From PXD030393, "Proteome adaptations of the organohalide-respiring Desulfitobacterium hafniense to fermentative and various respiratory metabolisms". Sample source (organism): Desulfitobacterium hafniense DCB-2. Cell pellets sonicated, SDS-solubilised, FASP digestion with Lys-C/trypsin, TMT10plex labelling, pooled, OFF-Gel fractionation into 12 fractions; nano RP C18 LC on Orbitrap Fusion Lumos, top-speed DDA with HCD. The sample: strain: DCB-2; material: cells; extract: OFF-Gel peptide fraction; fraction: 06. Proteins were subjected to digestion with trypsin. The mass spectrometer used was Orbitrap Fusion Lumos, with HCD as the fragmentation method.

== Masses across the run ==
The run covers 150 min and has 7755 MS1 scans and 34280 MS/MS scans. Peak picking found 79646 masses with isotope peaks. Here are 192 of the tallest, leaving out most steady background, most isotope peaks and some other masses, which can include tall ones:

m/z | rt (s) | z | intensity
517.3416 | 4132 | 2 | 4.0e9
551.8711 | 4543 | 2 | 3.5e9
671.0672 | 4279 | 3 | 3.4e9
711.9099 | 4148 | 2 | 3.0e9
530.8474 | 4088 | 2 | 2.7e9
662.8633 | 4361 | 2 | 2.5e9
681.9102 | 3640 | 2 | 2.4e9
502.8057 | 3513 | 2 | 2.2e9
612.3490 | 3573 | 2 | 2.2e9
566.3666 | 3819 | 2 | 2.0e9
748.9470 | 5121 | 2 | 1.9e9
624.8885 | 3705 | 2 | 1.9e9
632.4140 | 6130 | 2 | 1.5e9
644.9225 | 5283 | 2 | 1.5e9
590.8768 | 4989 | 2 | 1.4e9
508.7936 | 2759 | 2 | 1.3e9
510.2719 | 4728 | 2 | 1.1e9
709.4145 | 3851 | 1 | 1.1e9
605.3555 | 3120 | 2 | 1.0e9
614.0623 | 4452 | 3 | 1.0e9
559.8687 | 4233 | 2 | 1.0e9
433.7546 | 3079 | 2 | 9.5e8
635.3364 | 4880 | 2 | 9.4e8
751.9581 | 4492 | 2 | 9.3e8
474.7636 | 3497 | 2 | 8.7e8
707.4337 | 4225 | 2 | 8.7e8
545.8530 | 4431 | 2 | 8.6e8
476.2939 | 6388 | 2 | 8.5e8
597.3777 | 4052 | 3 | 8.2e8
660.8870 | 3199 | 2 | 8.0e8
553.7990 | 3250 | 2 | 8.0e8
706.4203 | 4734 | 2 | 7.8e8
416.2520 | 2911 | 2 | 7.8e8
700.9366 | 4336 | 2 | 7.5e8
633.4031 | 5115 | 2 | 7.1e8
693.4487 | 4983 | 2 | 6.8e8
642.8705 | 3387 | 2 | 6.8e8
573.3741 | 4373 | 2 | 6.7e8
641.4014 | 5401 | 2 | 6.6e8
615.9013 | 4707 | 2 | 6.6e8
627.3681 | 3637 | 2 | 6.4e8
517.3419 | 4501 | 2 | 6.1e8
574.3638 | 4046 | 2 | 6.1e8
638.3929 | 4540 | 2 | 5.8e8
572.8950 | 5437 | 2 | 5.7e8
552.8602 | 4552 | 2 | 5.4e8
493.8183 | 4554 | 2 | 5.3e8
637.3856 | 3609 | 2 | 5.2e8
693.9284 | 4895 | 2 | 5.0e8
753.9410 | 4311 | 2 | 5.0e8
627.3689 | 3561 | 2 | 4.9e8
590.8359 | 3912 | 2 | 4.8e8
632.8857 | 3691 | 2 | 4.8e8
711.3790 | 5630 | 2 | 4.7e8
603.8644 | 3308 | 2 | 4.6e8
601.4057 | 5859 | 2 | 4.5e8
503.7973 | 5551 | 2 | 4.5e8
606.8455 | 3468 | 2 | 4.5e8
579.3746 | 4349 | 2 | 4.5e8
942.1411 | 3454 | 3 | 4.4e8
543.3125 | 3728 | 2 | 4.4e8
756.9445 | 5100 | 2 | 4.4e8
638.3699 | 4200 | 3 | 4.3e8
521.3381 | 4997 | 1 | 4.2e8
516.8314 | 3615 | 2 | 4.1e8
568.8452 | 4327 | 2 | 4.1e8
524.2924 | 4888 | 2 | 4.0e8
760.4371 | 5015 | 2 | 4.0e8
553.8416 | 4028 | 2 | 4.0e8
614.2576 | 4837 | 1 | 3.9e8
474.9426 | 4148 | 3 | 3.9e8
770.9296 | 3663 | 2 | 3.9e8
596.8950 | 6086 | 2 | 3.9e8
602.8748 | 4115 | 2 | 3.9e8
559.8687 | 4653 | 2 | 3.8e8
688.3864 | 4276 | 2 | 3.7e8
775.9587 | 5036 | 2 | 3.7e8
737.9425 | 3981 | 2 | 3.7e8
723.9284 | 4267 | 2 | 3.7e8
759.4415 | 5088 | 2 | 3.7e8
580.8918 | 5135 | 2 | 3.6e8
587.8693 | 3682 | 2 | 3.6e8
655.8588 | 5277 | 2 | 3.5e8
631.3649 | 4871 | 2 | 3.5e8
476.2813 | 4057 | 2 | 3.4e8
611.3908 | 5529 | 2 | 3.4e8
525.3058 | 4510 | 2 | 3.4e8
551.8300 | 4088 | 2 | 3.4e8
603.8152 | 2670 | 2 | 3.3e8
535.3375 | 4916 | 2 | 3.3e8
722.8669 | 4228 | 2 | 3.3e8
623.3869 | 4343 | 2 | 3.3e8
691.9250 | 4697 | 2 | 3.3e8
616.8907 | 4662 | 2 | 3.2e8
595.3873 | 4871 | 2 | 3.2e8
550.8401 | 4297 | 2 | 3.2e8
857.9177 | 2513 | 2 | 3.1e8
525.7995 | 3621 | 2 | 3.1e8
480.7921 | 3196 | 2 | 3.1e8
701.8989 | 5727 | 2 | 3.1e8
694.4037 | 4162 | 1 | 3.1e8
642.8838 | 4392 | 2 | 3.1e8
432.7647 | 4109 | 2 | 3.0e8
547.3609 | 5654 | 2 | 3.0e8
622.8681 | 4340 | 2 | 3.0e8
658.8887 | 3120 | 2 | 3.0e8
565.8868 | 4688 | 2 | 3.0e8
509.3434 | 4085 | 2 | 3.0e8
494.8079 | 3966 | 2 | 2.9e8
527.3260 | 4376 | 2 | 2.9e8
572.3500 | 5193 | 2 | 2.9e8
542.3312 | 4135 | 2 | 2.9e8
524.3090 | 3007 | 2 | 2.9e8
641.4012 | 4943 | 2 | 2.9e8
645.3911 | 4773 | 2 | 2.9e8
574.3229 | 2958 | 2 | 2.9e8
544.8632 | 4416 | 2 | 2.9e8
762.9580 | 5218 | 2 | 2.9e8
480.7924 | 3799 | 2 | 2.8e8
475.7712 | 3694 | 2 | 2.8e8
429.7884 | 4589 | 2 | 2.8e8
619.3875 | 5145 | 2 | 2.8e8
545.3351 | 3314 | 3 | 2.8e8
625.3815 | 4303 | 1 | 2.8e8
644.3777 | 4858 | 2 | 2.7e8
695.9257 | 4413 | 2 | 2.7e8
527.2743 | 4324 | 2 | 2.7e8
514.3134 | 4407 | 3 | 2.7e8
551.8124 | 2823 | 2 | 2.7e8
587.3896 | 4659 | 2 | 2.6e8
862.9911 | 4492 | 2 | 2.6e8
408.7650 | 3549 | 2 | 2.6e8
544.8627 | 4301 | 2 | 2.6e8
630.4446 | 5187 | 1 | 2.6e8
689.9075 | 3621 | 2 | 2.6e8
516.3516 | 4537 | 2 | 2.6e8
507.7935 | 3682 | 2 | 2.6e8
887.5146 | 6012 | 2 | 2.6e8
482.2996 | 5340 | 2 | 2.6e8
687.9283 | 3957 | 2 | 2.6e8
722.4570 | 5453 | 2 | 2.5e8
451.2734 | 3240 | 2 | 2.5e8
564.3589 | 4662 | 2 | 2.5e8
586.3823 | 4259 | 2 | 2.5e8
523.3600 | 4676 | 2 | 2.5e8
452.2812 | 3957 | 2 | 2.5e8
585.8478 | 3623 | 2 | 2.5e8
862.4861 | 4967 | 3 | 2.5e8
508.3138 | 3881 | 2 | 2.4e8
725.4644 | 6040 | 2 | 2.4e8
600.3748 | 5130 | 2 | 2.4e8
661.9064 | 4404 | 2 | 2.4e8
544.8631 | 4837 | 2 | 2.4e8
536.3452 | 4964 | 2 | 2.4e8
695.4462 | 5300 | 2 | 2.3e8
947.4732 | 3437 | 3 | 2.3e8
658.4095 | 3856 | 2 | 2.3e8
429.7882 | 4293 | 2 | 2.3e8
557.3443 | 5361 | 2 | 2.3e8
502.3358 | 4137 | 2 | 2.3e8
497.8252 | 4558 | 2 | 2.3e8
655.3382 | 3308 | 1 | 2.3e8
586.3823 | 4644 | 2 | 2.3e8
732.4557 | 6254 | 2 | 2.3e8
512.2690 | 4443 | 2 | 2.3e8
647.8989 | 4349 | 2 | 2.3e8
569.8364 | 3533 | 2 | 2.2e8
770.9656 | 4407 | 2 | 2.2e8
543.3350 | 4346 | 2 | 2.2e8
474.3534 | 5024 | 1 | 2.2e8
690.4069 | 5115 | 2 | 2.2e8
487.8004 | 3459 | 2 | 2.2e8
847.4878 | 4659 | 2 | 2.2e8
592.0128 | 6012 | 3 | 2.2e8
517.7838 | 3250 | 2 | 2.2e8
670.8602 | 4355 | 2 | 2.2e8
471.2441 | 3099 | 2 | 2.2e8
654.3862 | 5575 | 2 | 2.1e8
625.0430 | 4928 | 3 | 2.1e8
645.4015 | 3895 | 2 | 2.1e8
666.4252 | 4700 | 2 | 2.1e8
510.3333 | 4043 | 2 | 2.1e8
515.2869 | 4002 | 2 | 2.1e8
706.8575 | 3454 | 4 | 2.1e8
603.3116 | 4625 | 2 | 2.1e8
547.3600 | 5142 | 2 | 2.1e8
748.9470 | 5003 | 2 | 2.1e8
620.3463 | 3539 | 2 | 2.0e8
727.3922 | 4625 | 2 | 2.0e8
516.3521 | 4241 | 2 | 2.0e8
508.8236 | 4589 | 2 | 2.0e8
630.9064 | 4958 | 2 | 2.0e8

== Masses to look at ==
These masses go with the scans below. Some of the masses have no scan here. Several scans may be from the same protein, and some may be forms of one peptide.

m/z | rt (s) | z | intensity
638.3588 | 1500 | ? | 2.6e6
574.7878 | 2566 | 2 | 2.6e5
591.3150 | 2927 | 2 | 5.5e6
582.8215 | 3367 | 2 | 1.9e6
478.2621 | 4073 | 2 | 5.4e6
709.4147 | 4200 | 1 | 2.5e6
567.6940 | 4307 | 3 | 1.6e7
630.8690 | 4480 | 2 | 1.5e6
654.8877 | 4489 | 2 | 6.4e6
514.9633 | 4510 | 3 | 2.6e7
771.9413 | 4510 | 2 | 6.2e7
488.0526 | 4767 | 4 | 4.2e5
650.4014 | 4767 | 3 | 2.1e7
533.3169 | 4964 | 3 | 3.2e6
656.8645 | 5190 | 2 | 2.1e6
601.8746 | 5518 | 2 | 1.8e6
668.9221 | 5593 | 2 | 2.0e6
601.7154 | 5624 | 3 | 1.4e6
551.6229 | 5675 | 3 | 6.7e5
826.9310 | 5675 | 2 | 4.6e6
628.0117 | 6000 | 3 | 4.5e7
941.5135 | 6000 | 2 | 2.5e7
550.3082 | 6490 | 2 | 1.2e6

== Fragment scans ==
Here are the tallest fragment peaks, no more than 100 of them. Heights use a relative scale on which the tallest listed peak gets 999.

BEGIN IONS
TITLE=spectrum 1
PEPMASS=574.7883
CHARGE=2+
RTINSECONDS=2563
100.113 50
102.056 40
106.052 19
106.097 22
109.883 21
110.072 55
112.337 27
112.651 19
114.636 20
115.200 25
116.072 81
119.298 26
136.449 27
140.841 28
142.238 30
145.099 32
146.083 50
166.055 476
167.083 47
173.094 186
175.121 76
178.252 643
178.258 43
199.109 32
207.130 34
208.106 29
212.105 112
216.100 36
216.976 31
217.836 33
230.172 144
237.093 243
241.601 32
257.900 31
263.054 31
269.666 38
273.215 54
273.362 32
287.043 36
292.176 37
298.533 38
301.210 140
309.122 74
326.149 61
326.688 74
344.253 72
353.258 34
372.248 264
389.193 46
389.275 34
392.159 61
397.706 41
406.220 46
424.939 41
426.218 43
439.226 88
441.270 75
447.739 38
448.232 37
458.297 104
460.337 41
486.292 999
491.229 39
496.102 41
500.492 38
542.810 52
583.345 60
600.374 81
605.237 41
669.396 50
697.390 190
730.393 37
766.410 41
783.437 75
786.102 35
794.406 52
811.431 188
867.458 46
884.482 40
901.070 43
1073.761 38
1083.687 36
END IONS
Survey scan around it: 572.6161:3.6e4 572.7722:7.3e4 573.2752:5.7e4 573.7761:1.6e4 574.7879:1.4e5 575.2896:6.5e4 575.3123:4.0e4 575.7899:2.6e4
Best match: [TMT6plex]-AANPNNTAM[Oxidation]
Conf.: 99%
Source protein: Swt1-like HEPN domain-containing protein (Dhaf_0639, B8FV58)
Peak assignments: 102.056 = y1-CH4SO+; 166.055 = y1+; 173.094 = y2-CH4SO+; 212.105 = int NP; 216.100 = int NT; 230.172 = intact tag; 237.093 = y2+; 273.215 = a1+; 301.210 = b1+; 326.149 = int NPN; 344.253 = a2+; 372.248 = b2+; 458.297 = a3+; 486.292 = b3+; 583.345 = b4+; 669.396 = a5+; 697.390 = b5+; 783.437 = a6+; 794.406 = b6-NH3+; 811.431 = b6+

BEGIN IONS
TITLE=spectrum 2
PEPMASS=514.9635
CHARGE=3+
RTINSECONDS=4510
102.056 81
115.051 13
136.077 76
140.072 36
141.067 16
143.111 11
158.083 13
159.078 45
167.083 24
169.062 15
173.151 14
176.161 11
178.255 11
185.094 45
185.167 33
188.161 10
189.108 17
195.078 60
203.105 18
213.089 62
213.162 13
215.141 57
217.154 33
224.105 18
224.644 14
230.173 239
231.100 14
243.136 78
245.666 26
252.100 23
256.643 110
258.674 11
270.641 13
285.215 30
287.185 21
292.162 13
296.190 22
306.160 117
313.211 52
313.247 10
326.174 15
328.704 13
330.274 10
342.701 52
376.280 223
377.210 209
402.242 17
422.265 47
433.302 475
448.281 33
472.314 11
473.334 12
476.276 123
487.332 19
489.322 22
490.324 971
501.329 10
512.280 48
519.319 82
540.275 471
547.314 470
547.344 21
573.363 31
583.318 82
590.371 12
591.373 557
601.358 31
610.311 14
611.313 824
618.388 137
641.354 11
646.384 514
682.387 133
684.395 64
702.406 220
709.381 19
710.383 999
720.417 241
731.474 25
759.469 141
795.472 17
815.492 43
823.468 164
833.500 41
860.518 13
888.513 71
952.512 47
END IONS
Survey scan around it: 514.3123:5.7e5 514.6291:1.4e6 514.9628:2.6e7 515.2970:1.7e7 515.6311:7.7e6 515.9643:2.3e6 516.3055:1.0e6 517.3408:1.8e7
Best match: [TMT6plex]-M[Oxidation]YAVIETGGK[TMT6plex]
Conf.: 99%
Source protein: Large ribosomal subunit protein bL21 (rplU, B8FUS3)
Peak assignments: 102.056 = imm E; 115.051 = int GG; 136.077 = imm Y; 141.067 = int TG-H2O; 159.078 = int TG; 185.167 = int VI-CO; 203.105 = int ET-CO; 213.089 = int ET-H2O; 213.162 = int VI; 215.141 = int IE-CO; 217.154 = y2++; 230.173 = intact tag; 231.100 = int ET; 243.136 = int IE; 245.666 = y3++; 287.185 = y4-H2O++; 296.190 = y4++; 376.280 = y1+; 377.210 = b1+; 433.302 = y2+; 472.314 = y3-H2O+; 476.276 = b2-CH4SO+; 490.324 = y3+; 512.280 = a2+; 540.275 = b2+; 547.314 = b3-CH4SO+; 573.363 = y4-H2O+; 583.318 = a3+; 591.373 = y4+; 611.313 = b3+; 646.384 = b4-CH4SO+; 682.387 = a4+; 702.406 = y5-H2O+; 710.383 = b4+; 720.417 = y5+; 759.469 = b5-CH4SO+; 795.472 = a5+; 815.492 = y6-H2O+; 823.468 = b5+; 833.500 = y6+; 888.513 = b6-CH4SO+; 952.512 = b6+

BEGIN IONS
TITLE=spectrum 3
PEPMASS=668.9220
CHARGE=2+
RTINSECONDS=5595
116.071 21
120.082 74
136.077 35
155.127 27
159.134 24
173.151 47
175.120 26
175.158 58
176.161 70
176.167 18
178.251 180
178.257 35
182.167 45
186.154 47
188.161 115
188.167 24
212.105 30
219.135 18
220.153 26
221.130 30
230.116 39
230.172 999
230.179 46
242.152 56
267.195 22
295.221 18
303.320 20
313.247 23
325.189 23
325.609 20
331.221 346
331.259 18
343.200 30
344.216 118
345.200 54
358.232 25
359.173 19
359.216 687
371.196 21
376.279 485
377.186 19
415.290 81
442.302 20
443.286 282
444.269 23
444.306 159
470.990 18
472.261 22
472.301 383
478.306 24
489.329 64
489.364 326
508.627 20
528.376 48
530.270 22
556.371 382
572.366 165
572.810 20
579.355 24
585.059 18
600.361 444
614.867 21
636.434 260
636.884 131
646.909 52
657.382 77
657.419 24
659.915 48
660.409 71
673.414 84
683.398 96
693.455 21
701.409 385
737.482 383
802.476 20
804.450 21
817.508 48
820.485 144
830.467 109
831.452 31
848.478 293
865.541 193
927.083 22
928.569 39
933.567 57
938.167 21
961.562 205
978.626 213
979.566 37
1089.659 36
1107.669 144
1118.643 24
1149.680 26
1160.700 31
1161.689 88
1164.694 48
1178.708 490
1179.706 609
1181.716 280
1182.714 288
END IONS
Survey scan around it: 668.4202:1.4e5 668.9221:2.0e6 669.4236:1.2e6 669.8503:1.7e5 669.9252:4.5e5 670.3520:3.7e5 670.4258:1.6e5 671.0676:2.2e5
Best match: [TMT6plex]-ELQTFLK[TMT6plex]
Conf.: 99%
Source protein: PHP domain protein (Dhaf_2957, B8FYQ7)
Peak assignments: 120.082 = imm F; 212.105 = int QT-H2O; 230.116 = int QT; 230.172 = intact tag; 242.152 = int LQ; 325.189 = int LQT-H2O; 331.221 = a1+; 343.200 = int LQT; 359.173 = int QTF-H2O; 359.216 = b1+; 376.279 = y1+; 377.186 = int QTF; 444.306 = a2+; 472.301 = b2+; 489.364 = y2+; 572.366 = a3+; 600.361 = b3+; 636.434 = y3+; 659.915 = p-H2O++; 660.409 = p-NH3++; 673.414 = a4+; 683.398 = b4-H2O+; 701.409 = b4+; 737.482 = y4+; 820.485 = a5+; 830.467 = b5-H2O+; 831.452 = b5-NH3+; 848.478 = b5+; 865.541 = y5+; 933.567 = a6+; 961.562 = b6+; 978.626 = y6+

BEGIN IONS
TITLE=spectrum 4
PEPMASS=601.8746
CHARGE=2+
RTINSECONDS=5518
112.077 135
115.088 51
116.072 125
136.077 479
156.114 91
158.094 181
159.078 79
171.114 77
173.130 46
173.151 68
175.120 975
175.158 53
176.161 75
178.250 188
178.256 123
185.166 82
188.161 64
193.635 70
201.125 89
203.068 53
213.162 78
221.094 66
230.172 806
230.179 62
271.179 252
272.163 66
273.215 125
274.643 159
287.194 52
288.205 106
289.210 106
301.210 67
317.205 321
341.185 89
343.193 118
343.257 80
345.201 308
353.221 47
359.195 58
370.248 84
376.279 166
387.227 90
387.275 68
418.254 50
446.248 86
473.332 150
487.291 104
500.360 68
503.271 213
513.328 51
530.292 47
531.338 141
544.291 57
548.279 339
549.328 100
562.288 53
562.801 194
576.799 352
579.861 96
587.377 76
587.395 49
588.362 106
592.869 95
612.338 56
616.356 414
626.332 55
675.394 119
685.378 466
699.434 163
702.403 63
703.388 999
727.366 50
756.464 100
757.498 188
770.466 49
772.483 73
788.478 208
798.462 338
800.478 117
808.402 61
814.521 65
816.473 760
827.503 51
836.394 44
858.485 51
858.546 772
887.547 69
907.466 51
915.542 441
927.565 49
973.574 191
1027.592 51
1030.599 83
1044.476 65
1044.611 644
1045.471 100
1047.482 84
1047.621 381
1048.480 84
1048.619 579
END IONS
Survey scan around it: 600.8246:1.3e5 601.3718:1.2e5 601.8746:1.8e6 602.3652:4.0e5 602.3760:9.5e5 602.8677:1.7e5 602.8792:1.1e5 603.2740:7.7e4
Best match: [TMT6plex]-DTGLSLVLR
Conf.: 99%
Source protein: Adenylosuccinate lyase (Dhaf_4928, B8G0I6)
Peak assignments: 158.094 = y1-NH3+; 159.078 = int TG; 171.114 = int GL; 173.130 = int LS-CO; 175.120 = y1+; 185.166 = int LV-CO; 201.125 = int LS; 213.162 = int LV; 230.172 = intact tag; 271.179 = y2-NH3+; 272.163 = int TGL; 288.205 = y2+; 317.205 = a1+; 345.201 = b1+; 359.195 = int TGLS; 370.248 = y3-NH3+; 387.275 = y3+; 418.254 = a2+; 446.248 = b2+; 500.360 = y4+; 503.271 = b3+; 587.395 = y5+; 588.362 = a4+; 592.869 = p-H2O++; 616.356 = b4+; 675.394 = a5+; 685.378 = b5-H2O+; 703.388 = b5+; 757.498 = y7+; 788.478 = a6+; 798.462 = b6-H2O+; 816.473 = b6+; 858.546 = y8+; 887.547 = a7+; 915.542 = b7+

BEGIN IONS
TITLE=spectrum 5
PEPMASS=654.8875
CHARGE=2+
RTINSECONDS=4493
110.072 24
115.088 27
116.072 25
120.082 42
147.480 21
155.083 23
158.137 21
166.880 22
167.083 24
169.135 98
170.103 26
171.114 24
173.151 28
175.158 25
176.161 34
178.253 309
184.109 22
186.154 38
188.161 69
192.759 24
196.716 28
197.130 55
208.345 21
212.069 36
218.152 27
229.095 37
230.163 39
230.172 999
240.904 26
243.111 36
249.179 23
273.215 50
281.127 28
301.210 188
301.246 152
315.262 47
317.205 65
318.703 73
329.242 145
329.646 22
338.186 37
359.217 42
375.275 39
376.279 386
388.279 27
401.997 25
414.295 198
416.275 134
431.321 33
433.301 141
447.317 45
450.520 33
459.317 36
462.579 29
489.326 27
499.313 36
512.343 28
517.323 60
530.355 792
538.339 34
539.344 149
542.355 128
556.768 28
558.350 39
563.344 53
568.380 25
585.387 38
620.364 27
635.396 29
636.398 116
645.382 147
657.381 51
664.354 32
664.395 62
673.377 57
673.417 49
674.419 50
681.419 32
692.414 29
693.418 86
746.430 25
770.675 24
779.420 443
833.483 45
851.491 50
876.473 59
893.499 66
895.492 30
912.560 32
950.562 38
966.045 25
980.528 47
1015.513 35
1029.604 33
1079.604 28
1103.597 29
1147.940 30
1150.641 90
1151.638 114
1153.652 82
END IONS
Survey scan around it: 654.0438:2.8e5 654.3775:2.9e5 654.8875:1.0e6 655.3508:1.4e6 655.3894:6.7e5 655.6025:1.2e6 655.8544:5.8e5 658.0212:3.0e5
Best match: [TMT6plex]-VSTFDPGK[TMT6plex]
Conf.: 99%
Source protein: Polysulphide reductase NrfD (Dhaf_0260, B8G0Q9)
Peak assignments: 120.082 = imm F; 230.172 = intact tag; 301.246 = a1+; 329.242 = b1+; 376.279 = y1+; 388.279 = a2+; 416.275 = b2+; 433.301 = y2+; 489.326 = a3+; 499.313 = b3-H2O+; 512.343 = y3-H2O+; 517.323 = b3+; 530.355 = y3+; 636.398 = a4+; 645.382 = y4+; 664.395 = b4+; 779.420 = b5+; 876.473 = b6+; 893.499 = y6+; 980.528 = y7+

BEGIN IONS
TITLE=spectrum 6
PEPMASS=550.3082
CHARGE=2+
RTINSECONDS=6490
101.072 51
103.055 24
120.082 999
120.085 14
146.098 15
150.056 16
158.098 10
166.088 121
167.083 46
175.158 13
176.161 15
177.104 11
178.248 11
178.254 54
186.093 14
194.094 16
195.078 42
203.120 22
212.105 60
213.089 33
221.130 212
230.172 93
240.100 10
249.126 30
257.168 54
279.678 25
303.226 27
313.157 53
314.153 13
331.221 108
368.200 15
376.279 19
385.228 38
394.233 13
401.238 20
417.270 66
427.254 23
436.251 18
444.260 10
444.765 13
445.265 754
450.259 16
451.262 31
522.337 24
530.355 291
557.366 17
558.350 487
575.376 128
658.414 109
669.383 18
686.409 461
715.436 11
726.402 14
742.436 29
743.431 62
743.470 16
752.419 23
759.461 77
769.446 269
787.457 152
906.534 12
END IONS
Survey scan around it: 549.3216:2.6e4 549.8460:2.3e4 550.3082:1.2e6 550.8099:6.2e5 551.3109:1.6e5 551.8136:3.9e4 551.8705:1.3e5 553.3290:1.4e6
Best match: [TMT6plex]-TNLQTFF
Conf.: 99%
Source protein: Haloacid dehalogenase domain protein hydrolase (Dhaf_3082, B8G044)
Peak assignments: 101.072 = imm Q; 120.082 = imm F; 166.088 = y1+; 221.130 = int TF-CO; 230.172 = intact tag; 249.126 = int TF; 303.226 = a1+; 313.157 = y2+; 331.221 = b1+; 417.270 = a2+; 427.254 = b2-H2O+; 445.265 = b2+; 530.355 = a3+; 558.350 = b3+; 658.414 = a4+; 669.383 = b4-NH3+; 686.409 = b4+; 759.461 = a5+; 769.446 = b5-H2O+; 787.457 = b5+

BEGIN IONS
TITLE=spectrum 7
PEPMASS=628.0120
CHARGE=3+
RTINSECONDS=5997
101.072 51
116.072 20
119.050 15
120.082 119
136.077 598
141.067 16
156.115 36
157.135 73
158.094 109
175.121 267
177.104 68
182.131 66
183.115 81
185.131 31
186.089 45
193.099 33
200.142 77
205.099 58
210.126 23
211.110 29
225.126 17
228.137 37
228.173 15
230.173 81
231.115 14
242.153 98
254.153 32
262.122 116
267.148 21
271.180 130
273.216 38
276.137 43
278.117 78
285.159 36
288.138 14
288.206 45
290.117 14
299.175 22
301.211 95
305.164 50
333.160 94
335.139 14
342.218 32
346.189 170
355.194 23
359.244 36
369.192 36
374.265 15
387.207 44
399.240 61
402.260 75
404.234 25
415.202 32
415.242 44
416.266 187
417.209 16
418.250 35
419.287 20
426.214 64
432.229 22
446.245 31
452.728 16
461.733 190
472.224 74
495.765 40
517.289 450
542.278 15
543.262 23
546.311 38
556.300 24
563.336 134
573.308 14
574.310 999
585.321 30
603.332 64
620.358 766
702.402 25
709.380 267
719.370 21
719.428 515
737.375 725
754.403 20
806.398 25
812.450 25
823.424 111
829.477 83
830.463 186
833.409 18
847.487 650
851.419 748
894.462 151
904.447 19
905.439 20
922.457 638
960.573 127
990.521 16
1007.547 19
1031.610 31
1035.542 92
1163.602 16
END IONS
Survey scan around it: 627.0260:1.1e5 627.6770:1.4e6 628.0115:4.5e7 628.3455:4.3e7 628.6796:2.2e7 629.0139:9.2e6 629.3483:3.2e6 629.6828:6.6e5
Best match: [TMT6plex]-ATDGYNAIQVGFGALR
Conf.: 99%
Source protein: Large ribosomal subunit protein uL3 (rplC, Q250N2)
Peak assignments: 101.072 = imm Q; 120.082 = imm F; 136.077 = imm Y; 157.135 = int AI-CO; 158.094 = y1-NH3+; 175.121 = y1+; 177.104 = int GF-CO; 185.131 = int AI; 186.089 = int NA; 200.142 = int QV-CO; 205.099 = int GF; 228.137 = int QV; 230.173 = intact tag; 242.153 = int IQ; 262.122 = int GFG; 271.180 = y2-NH3+; 273.216 = a1+; 276.137 = int FGA; 278.117 = int YN; 285.159 = int QVG; 288.206 = y2+; 299.175 = int NAI; 301.211 = b1+; 333.160 = int GFGA; 335.139 = int GYN; 342.218 = y3-NH3+; 359.244 = y3+; 374.265 = a2+; 399.240 = y4-NH3+; 402.260 = b2+; 416.266 = y4+; 432.229 = int QVGF; 517.289 = b3+; 546.311 = y5-NH3+; 556.300 = b4-H2O+; 563.336 = y5+; 574.310 = b4+; 603.332 = y6-NH3+; 620.358 = y6+; 702.402 = y7-NH3+; 709.380 = a5+; 719.370 = b5-H2O+; 719.428 = y7+; 737.375 = b5+; 823.424 = a6+; 830.463 = y8-NH3+; 833.409 = b6-H2O+; 847.487 = y8+; 851.419 = b6+; 894.462 = a7+; 904.447 = b7-H2O+; 905.439 = b7-NH3+; 922.457 = b7+; 960.573 = y9+; 1007.547 = a8+; 1031.610 = y10+; 1035.542 = b8+; 1163.602 = b9+

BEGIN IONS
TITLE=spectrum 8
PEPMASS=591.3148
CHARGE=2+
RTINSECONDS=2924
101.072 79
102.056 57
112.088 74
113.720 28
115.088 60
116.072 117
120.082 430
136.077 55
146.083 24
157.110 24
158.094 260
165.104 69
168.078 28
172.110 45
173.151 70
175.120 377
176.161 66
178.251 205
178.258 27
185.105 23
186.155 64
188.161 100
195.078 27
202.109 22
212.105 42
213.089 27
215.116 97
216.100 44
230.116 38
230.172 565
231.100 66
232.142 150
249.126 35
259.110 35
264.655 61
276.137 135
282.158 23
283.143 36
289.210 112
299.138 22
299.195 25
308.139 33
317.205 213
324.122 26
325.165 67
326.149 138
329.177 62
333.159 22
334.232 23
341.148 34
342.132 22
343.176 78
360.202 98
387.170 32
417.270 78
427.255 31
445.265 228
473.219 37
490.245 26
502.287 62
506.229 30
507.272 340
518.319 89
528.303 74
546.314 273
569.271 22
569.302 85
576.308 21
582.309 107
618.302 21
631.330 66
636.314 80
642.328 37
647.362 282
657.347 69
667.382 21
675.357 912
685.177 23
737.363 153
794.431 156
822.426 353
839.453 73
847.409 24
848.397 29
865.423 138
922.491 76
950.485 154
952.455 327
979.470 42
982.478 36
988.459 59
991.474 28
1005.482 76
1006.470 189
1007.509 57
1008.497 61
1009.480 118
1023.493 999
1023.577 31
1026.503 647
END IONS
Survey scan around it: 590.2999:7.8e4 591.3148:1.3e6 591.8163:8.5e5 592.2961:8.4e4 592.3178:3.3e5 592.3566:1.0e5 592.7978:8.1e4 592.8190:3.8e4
Best match: [TMT6plex]-SQTEFQGR
Conf.: 99%
Source protein: short-chain-enoyl-CoA hydratase (Dhaf_2856, B8FXG0)
Peak assignments: 101.072 = imm Q; 102.056 = imm E; 112.088 = imm R-NH3; 120.082 = imm F; 157.110 = y1-H2O+; 158.094 = y1-NH3+; 175.120 = y1+; 212.105 = int QT-H2O; 213.089 = int TE-H2O; 215.116 = y2-NH3+; 230.116 = int QT; 230.172 = intact tag; 231.100 = int TE; 232.142 = y2+; 276.137 = int FQ; 289.210 = a1+; 317.205 = b1+; 333.159 = int FQG; 343.176 = y3-NH3+; 360.202 = y3+; 417.270 = a2+; 427.255 = b2-H2O+; 445.265 = b2+; 490.245 = y4-NH3+; 506.229 = int QTEF; 507.272 = y4+; 518.319 = a3+; 528.303 = b3-H2O+; 546.314 = b3+; 582.309 = p-H2O++; 618.302 = y5-H2O+; 636.314 = y5+; 647.362 = a4+; 657.347 = b4-H2O+; 675.357 = b4+; 737.363 = y6+; 794.431 = a5+; 822.426 = b5+; 847.409 = y7-H2O+; 848.397 = y7-NH3+; 865.423 = y7+; 922.491 = a6+; 950.485 = b6+; 1007.509 = b7+

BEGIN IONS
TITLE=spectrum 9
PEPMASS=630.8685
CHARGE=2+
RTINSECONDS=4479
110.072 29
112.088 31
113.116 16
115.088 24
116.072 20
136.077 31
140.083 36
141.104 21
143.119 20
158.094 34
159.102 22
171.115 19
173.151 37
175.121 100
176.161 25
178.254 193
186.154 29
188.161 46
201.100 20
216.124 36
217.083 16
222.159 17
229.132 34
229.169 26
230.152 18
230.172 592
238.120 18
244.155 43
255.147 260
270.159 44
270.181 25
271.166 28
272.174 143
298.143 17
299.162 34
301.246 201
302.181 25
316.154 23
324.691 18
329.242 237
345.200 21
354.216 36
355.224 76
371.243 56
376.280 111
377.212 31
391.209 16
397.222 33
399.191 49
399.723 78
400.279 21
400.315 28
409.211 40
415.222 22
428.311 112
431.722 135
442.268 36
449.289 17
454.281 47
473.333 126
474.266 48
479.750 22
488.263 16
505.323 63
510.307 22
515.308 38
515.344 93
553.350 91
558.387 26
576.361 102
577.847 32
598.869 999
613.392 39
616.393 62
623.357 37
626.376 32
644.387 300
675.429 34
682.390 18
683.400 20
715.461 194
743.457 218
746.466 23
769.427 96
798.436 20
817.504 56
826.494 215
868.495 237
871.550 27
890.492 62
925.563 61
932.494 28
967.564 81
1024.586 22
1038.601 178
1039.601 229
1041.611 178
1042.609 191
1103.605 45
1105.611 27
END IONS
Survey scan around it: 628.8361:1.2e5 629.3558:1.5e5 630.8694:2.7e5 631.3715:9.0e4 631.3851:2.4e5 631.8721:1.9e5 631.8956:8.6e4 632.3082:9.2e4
Best match: [TMT6plex]-VVSEVM[Oxidation]VPR
Conf.: 99%
Source protein: Uncharacterized protein (Dhaf_3277, B8G2E5)
Peak assignments: 112.088 = imm R-NH3; 158.094 = y1-NH3+; 175.121 = y1+; 230.172 = intact tag; 255.147 = y2-NH3+; 272.174 = y2+; 298.143 = int VSE-H2O; 301.246 = a1+; 316.154 = int VSE; 329.242 = b1+; 354.216 = y3-NH3+; 371.243 = y3+; 400.315 = a2+; 415.222 = int VSEV; 428.311 = b2+; 454.281 = y4-CH4SO+; 515.344 = b3+; 553.350 = y5-CH4SO+; 598.869 = p-CH4SO++; 616.393 = a4+; 626.376 = b4-H2O+; 644.387 = b4+; 682.390 = y6-CH4SO+; 715.461 = a5+; 743.457 = b5+; 769.427 = y7-CH4SO+; 826.494 = b6-CH4SO+; 868.495 = y8-CH4SO+; 890.492 = b6+; 925.563 = b7-CH4SO+; 932.494 = y8+

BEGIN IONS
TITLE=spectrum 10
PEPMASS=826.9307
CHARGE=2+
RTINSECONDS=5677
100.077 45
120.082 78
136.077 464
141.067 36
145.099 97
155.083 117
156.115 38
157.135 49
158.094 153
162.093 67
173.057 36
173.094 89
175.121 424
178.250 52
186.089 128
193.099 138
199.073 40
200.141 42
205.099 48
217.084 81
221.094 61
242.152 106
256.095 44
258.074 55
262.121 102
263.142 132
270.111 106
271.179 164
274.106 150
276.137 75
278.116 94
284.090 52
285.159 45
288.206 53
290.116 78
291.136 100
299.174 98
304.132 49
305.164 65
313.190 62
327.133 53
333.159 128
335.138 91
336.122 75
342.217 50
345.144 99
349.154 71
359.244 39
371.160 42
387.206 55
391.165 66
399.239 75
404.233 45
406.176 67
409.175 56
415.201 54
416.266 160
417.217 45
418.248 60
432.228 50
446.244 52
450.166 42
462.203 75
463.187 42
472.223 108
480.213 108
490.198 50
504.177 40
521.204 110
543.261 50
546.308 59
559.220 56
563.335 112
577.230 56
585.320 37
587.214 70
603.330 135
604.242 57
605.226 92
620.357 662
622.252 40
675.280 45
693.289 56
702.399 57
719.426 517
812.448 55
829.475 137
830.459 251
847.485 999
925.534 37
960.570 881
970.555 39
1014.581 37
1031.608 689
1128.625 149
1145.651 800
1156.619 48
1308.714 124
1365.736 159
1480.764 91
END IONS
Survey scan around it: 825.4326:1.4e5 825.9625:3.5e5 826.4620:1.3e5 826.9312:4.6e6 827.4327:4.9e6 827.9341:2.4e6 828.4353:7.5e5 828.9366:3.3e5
Compared with scan 7, the neutral mass is about 229.17 Da lighter. Recurring here: that scan's y3+, y4+, y5+, y6+, y7+, y8+, y9+ and y10+. Moved by the same mass: scan 7's b2+ to 173.094, b4+ to 345.144, b6+ to 622.252, b7+ to 693.289.
Best match: ATDGYNAIQVGFGALR
Conf.: 99%
Source protein: Large ribosomal subunit protein uL3 (rplC, Q250N2)
Peak assignments: 120.082 = imm F; 136.077 = imm Y; 145.099 = a2+; 155.083 = b2-H2O+; 158.094 = y1-NH3+; 173.057 = int DG; 173.094 = b2+; 175.121 = y1+; 186.089 = int NA; 193.099 = int GY-CO; 199.073 = int TD-H2O; 205.099 = int GF; 217.084 = int TD; 221.094 = int GY; 242.152 = int IQ; 256.095 = int TDG-H2O; 262.121 = int GFG; 270.111 = b3-H2O+; 271.179 = y2-NH3+; 274.106 = int TDG; 276.137 = int FGA; 278.116 = int YN; 285.159 = int QVG; 288.206 = y2+; 299.174 = int NAI; 313.190 = int AIQ; 327.133 = b4-H2O+; 333.159 = int GFGA; 335.138 = int GYN; 336.122 = int DGY; 342.217 = y3-NH3+; 345.144 = b4+; 349.154 = int YNA; 359.244 = y3+; 399.239 = y4-NH3+; 406.176 = int GYNA; 416.266 = y4+; 432.228 = int QVGF; 450.166 = int DGYN; 490.198 = b5-H2O+; 546.308 = y5-NH3+; 563.335 = y5+; 603.330 = y6-NH3+; 604.242 = b6-H2O+; 605.226 = b6-NH3+; 620.357 = y6+; 622.252 = b6+; 675.280 = b7-H2O+; 693.289 = b7+; 702.399 = y7-NH3+; 719.426 = y7+; 830.459 = y8-NH3+; 847.485 = y8+; 960.570 = y9+; 1014.581 = y10-NH3+; 1031.608 = y10+; 1128.625 = y11-NH3+; 1145.651 = y11+; 1308.714 = y12+; 1365.736 = y13+; 1480.764 = y14+

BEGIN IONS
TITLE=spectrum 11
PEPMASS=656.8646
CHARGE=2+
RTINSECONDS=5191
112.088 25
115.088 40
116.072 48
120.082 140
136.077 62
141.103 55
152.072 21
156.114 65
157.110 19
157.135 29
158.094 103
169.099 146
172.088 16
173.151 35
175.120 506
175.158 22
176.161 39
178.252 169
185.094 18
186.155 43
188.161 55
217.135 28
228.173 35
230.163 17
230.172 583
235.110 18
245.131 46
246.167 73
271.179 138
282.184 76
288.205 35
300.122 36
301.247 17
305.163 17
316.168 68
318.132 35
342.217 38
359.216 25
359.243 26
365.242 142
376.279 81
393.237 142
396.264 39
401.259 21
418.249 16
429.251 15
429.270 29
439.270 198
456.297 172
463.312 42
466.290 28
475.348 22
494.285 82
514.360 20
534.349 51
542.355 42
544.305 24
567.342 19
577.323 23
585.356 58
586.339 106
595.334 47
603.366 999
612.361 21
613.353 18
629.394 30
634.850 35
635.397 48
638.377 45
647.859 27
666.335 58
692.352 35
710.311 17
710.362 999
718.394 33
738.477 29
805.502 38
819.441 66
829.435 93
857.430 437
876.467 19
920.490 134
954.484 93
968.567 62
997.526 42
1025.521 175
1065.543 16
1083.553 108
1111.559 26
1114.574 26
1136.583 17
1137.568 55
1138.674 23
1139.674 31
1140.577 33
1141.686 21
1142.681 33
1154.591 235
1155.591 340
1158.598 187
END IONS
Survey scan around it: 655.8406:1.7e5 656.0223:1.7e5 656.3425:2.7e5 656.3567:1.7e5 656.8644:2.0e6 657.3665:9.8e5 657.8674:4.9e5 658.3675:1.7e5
Best match: [TMT6plex]-YTTDFPALR
Conf.: 99%
Source protein: Haloacid dehalogenase domain protein hydrolase (Dhaf_3082, B8G044)
Peak assignments: 112.088 = imm R-NH3; 120.082 = imm F; 136.077 = imm Y; 141.103 = int PA-CO; 157.110 = y1-H2O+; 158.094 = y1-NH3+; 169.099 = int PA; 175.120 = y1+; 217.135 = int FP-CO; 230.172 = intact tag; 245.131 = int FP; 271.179 = y2-NH3+; 282.184 = int PAL; 288.205 = y2+; 300.122 = int TTD-H2O; 316.168 = int FPA; 318.132 = int TTD; 342.217 = y3-NH3+; 359.243 = y3+; 365.242 = a1+; 393.237 = b1+; 429.251 = int FPAL; 439.270 = y4-NH3+; 456.297 = y4+; 466.290 = a2+; 494.285 = b2+; 567.342 = a3+; 577.323 = b3-H2O+; 586.339 = y5-NH3+; 595.334 = b3+; 603.366 = y5+; 647.859 = p-H2O++; 692.352 = b4-H2O+; 710.362 = b4+; 718.394 = y6+; 819.441 = y7+; 829.435 = a5+; 857.430 = b5+; 920.490 = y8+; 954.484 = b6+; 997.526 = a7+; 1025.521 = b7+

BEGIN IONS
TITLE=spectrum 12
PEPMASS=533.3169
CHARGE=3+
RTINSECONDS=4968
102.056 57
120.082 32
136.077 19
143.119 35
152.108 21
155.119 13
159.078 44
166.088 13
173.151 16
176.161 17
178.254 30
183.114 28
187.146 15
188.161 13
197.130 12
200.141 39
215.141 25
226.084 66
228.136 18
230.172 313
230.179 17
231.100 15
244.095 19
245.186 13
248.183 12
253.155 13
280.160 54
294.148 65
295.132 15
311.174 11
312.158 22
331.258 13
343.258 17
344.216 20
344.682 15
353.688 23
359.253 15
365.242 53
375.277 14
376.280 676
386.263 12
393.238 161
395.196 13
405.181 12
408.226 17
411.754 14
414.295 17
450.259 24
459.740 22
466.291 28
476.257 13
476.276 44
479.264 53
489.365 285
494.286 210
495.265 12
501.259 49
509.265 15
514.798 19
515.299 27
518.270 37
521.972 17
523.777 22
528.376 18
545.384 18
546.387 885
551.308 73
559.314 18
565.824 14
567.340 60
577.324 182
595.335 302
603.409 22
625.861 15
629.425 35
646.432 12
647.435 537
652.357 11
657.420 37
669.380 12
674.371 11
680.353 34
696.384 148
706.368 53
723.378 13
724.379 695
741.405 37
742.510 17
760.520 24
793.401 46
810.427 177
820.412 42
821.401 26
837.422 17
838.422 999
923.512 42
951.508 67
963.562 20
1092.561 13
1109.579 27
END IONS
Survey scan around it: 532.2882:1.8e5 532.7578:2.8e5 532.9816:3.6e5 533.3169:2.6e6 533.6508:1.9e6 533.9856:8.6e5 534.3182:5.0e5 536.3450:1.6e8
Best match: [TMT6plex]-YTTENLTGLK[TMT6plex]
Conf.: 99%
Source protein: Asp23/Gls24 family envelope stress response protein (Dhaf_3838, B8FS66)
Peak assignments: 102.056 = imm E; 136.077 = imm Y; 159.078 = int TG; 187.146 = int LT-CO; 197.130 = int LT-H2O; 200.141 = int NL-CO; 215.141 = int LT; 226.084 = int EN-H2O; 228.136 = int NL; 230.172 = intact tag; 231.100 = int TE; 244.095 = int EN; 245.186 = y2++; 359.253 = y1-NH3+; 365.242 = a1+; 376.280 = y1+; 393.238 = b1+; 466.291 = a2+; 476.276 = b2-H2O+; 489.365 = y2+; 494.286 = b2+; 528.376 = y3-H2O+; 546.387 = y3+; 567.340 = a3+; 577.324 = b3-H2O+; 595.335 = b3+; 629.425 = y4-H2O+; 647.435 = y4+; 696.384 = a4+; 706.368 = b4-H2O+; 724.379 = b4+; 742.510 = y5-H2O+; 760.520 = y5+; 810.427 = a5+; 820.412 = b5-H2O+; 821.401 = b5-NH3+; 838.422 = b5+; 923.512 = a6+; 951.508 = b6+; 1092.561 = b8-NH3+; 1109.579 = b8+

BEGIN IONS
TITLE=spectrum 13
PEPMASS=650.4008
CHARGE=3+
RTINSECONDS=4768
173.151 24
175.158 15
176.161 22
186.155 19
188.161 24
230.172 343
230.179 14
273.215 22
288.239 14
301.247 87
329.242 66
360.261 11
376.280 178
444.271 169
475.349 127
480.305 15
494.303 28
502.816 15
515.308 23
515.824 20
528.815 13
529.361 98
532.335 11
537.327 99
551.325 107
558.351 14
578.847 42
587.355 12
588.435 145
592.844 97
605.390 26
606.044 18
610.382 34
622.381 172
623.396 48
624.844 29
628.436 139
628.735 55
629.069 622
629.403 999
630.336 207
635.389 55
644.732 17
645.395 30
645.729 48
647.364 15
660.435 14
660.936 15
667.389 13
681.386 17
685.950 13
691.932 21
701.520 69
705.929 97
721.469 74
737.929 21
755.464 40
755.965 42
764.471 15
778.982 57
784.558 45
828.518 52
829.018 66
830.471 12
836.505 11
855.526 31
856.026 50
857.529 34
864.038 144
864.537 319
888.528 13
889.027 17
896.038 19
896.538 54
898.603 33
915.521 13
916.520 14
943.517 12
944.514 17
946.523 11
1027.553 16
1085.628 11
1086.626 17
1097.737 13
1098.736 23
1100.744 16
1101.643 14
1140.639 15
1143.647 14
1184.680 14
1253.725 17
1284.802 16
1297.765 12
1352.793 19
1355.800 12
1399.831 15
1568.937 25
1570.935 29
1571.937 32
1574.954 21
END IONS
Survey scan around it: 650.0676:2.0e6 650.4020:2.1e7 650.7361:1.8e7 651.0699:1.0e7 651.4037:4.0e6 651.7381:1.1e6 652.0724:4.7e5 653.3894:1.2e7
Best match: [TMT6plex]-VDADK[TMT6plex]NM[Oxidation]ILVK[TMT6plex]
Conf.: 99%
Source protein: Large ribosomal subunit protein uL3 (rplC, Q250N2)
Peak assignments: 230.172 = intact tag; 301.247 = a1+; 329.242 = b1+; 376.280 = y1+; 444.271 = b2+; 475.349 = y2+; 494.303 = b5++; 515.308 = b3+; 551.325 = b6++; 588.435 = y3+; 624.844 = b7++; 628.436 = y7-CH4SO++; 629.069 = p-CH4SO+++; 629.403 = p-CH4SO+++ M+1; 630.336 = b4+; 644.732 = p-NH3+++; 660.435 = y7++; 660.936 = y7++ M+1; 681.386 = b8++; 701.520 = y4+; 737.929 = b9++; 784.558 = y5-CH4SO+; 898.603 = y6-CH4SO+; 1101.643 = b6+; 1184.680 = b7-CH4SO+; 1297.765 = b8-CH4SO+

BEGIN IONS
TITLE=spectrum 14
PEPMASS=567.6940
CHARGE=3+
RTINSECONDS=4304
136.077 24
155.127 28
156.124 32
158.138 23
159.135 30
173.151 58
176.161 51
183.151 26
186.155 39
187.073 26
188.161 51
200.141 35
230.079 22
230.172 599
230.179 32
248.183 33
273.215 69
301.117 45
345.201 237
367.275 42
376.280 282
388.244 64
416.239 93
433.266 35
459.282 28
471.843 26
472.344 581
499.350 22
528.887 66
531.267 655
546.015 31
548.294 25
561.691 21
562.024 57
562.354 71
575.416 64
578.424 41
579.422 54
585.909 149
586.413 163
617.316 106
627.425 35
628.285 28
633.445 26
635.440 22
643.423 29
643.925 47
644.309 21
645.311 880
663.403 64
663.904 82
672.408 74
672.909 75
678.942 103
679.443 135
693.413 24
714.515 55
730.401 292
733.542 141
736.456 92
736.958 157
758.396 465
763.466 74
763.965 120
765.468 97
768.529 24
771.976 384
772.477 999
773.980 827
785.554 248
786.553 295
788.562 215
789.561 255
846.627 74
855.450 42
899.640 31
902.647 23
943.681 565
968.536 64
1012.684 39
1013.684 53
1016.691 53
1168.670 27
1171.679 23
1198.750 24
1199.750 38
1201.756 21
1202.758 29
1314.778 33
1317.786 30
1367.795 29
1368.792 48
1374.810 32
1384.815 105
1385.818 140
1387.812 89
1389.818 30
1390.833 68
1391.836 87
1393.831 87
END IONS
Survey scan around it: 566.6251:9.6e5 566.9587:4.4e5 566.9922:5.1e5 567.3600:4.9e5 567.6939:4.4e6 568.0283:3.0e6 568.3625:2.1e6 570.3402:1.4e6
Best match: [TMT6plex]-DADNIPIK[TMT6plex]K[TMT6plex]
Conf.: 99%
Source protein: Swt1-like HEPN domain-containing protein (Dhaf_0639, B8FV58)
Peak assignments: 230.172 = intact tag; 301.117 = int ADN; 345.201 = b1+; 367.275 = y2++; 376.280 = y1+; 388.244 = a2+; 416.239 = b2+; 472.344 = y4++; 528.887 = y5++; 531.267 = b3+; 561.691 = p-H2O+++; 562.024 = p-NH3+++; 562.354 = p-NH3+++ M+1; 585.909 = y6++; 586.413 = y6++ M+1; 617.316 = a4+; 628.285 = b4-NH3+; 643.423 = y7++; 645.311 = b4+; 663.403 = b8++; 663.904 = b8++ M+1; 678.942 = y8++; 679.443 = y8++ M+1; 730.401 = a5+; 733.542 = y2+; 758.396 = b5+; 846.627 = y3+; 855.450 = b6+; 943.681 = y4+; 968.536 = b7+

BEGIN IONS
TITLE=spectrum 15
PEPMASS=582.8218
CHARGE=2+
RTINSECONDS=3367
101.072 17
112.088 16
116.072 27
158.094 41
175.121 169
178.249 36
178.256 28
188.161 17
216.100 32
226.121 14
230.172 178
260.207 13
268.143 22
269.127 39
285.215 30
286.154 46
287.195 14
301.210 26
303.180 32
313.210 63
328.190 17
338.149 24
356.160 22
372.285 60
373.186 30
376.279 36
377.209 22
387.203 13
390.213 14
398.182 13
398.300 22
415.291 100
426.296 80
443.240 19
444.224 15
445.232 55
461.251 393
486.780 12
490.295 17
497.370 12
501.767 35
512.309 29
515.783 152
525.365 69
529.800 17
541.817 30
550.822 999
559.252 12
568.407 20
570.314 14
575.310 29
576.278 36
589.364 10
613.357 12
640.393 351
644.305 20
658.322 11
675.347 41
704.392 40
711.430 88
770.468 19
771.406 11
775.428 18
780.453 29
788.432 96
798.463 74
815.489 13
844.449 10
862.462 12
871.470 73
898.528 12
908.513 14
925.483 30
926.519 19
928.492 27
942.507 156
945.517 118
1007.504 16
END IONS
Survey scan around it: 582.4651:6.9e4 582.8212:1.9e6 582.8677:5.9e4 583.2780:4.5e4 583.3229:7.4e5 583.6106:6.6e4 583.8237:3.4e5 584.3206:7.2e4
Best match: [TMT6plex]-M[Oxidation]LVDASQR
Conf.: 99%
Source protein: Uncharacterized protein (Dhaf_3277, B8G2E5)
Peak assignments: 101.072 = imm Q; 112.088 = imm R-NH3; 158.094 = y1-NH3+; 175.121 = y1+; 230.172 = intact tag; 286.154 = y2-NH3+; 303.180 = y2+; 328.190 = int LVD; 373.186 = y3-NH3+; 377.209 = b1+; 390.213 = y3+; 426.296 = b2-CH4SO+; 443.240 = y4-H2O+; 444.224 = y4-NH3+; 461.251 = y4+; 490.295 = b2+; 525.365 = b3-CH4SO+; 550.822 = p-CH4SO++; 559.252 = y5-NH3+; 576.278 = y5+; 589.364 = b3+; 640.393 = b4-CH4SO+; 658.322 = y6-NH3+; 675.347 = y6+; 704.392 = b4+; 711.430 = b5-CH4SO+; 771.406 = y7-NH3+; 775.428 = b5+; 788.432 = y7+; 798.463 = b6-CH4SO+; 844.449 = b6-H2O+; 862.462 = b6+; 926.519 = b7-CH4SO+

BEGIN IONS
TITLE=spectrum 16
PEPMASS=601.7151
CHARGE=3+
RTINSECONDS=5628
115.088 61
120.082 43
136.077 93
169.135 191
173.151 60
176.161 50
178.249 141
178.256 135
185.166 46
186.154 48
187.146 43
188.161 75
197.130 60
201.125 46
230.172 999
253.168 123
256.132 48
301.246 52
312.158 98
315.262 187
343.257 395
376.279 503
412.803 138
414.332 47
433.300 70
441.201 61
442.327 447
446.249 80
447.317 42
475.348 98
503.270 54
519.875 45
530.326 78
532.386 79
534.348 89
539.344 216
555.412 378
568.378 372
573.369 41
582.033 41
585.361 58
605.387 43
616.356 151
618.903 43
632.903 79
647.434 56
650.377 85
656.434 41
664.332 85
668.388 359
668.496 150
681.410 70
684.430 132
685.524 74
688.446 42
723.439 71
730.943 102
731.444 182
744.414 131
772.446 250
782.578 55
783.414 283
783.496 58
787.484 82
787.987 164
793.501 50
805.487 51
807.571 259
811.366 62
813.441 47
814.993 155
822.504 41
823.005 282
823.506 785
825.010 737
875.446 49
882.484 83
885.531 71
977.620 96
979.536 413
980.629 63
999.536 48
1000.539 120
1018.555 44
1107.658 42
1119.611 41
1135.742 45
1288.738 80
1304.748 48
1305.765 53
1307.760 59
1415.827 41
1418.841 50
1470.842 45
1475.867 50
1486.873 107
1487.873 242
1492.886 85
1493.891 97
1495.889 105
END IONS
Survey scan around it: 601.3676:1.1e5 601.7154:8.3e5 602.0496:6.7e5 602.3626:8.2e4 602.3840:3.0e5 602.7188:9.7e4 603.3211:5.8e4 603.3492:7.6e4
Best match: [TMT6plex]-LVILRPVDEYK[TMT6plex]
Conf.: 99%
Source protein: Swt1-like HEPN domain-containing protein (Dhaf_0639, B8FV58)
Peak assignments: 136.077 = imm Y; 230.172 = intact tag; 312.158 = int PVD; 315.262 = a1+; 343.257 = b1+; 376.279 = y1+; 412.803 = b5++; 414.332 = a2+; 441.201 = int PVDE; 442.327 = b2+; 539.344 = y2+; 555.412 = b3+; 568.378 = b8++; 616.356 = y8-NH3++; 632.903 = b9++; 650.377 = y3-H2O+; 668.388 = y3+; 668.496 = b4+; 681.410 = y9++; 730.943 = y10++; 783.414 = y4+; 807.571 = b5-NH3+; 882.484 = y5+; 979.536 = y6+; 1135.742 = b8+

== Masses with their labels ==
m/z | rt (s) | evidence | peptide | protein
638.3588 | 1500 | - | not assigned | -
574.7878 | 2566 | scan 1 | [TMT6plex]-AANPNNTAM[Oxidation] | Swt1-like HEPN domain-containing protein (B8FV58)
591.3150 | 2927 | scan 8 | [TMT6plex]-SQTEFQGR | short-chain-enoyl-CoA hydratase (B8FXG0)
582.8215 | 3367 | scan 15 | [TMT6plex]-M[Oxidation]LVDASQR | Uncharacterized protein (B8G2E5)
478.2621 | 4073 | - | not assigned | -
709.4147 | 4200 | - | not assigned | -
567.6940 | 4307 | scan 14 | [TMT6plex]-DADNIPIK[TMT6plex]K[TMT6plex] | Swt1-like HEPN domain-containing protein (B8FV58)
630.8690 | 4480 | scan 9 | [TMT6plex]-VVSEVM[Oxidation]VPR | Uncharacterized protein (B8G2E5)
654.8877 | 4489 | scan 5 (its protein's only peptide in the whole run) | [TMT6plex]-VSTFDPGK[TMT6plex] | Polysulphide reductase NrfD (B8G0Q9) (rests on one peptide)
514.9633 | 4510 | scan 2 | [TMT6plex]-M[Oxidation]YAVIETGGK[TMT6plex] | rplU
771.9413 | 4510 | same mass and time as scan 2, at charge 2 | [TMT6plex]-M[Oxidation]YAVIETGGK[TMT6plex] | rplU
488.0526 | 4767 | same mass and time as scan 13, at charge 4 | [TMT6plex]-VDADK[TMT6plex]NM[Oxidation]ILVK[TMT6plex] | rplC
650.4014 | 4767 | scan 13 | [TMT6plex]-VDADK[TMT6plex]NM[Oxidation]ILVK[TMT6plex] | rplC
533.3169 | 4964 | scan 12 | [TMT6plex]-YTTENLTGLK[TMT6plex] | Asp23/Gls24 family envelope stress response protein (B8FS66)
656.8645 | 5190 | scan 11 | [TMT6plex]-YTTDFPALR | Haloacid dehalogenase domain protein hydrolase (B8G044)
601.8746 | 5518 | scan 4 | [TMT6plex]-DTGLSLVLR | Adenylosuccinate lyase (B8G0I6)
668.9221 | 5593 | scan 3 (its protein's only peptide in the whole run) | [TMT6plex]-ELQTFLK[TMT6plex] | PHP domain protein (B8FYQ7) (rests on one peptide)
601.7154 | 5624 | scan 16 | [TMT6plex]-LVILRPVDEYK[TMT6plex] | Swt1-like HEPN domain-containing protein (B8FV58)
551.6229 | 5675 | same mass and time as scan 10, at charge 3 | ATDGYNAIQVGFGALR | rplC
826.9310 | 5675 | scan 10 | ATDGYNAIQVGFGALR | rplC
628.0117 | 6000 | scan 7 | [TMT6plex]-ATDGYNAIQVGFGALR | rplC
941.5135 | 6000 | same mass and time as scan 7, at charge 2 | [TMT6plex]-ATDGYNAIQVGFGALR | rplC
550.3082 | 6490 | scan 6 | [TMT6plex]-TNLQTFF | Haloacid dehalogenase domain protein hydrolase (B8G044)

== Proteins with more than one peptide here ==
- Scans 1, 14 and 16: 3 peptides of Swt1-like HEPN domain-containing protein (Dhaf_0639, B8FV58). These scans cover residues 752-771 and 919-927 of its 1137 residues.
- Scans 6 and 11: 2 peptides of Haloacid dehalogenase domain protein hydrolase (Dhaf_3082, B8G044). These scans cover residues 62-68 and 90-98 of its 231 residues.
- Scans 7, 10 and 13: 2 peptides of Large ribosomal subunit protein uL3 (rplC, Q250N2). These scans cover residues 45-60 and 182-192 of its 212 residues.
- Scans 9 and 15: 2 peptides of Uncharacterized protein (Dhaf_3277, B8G2E5). These scans cover residues 178-185 and 207-215 of its 437 residues.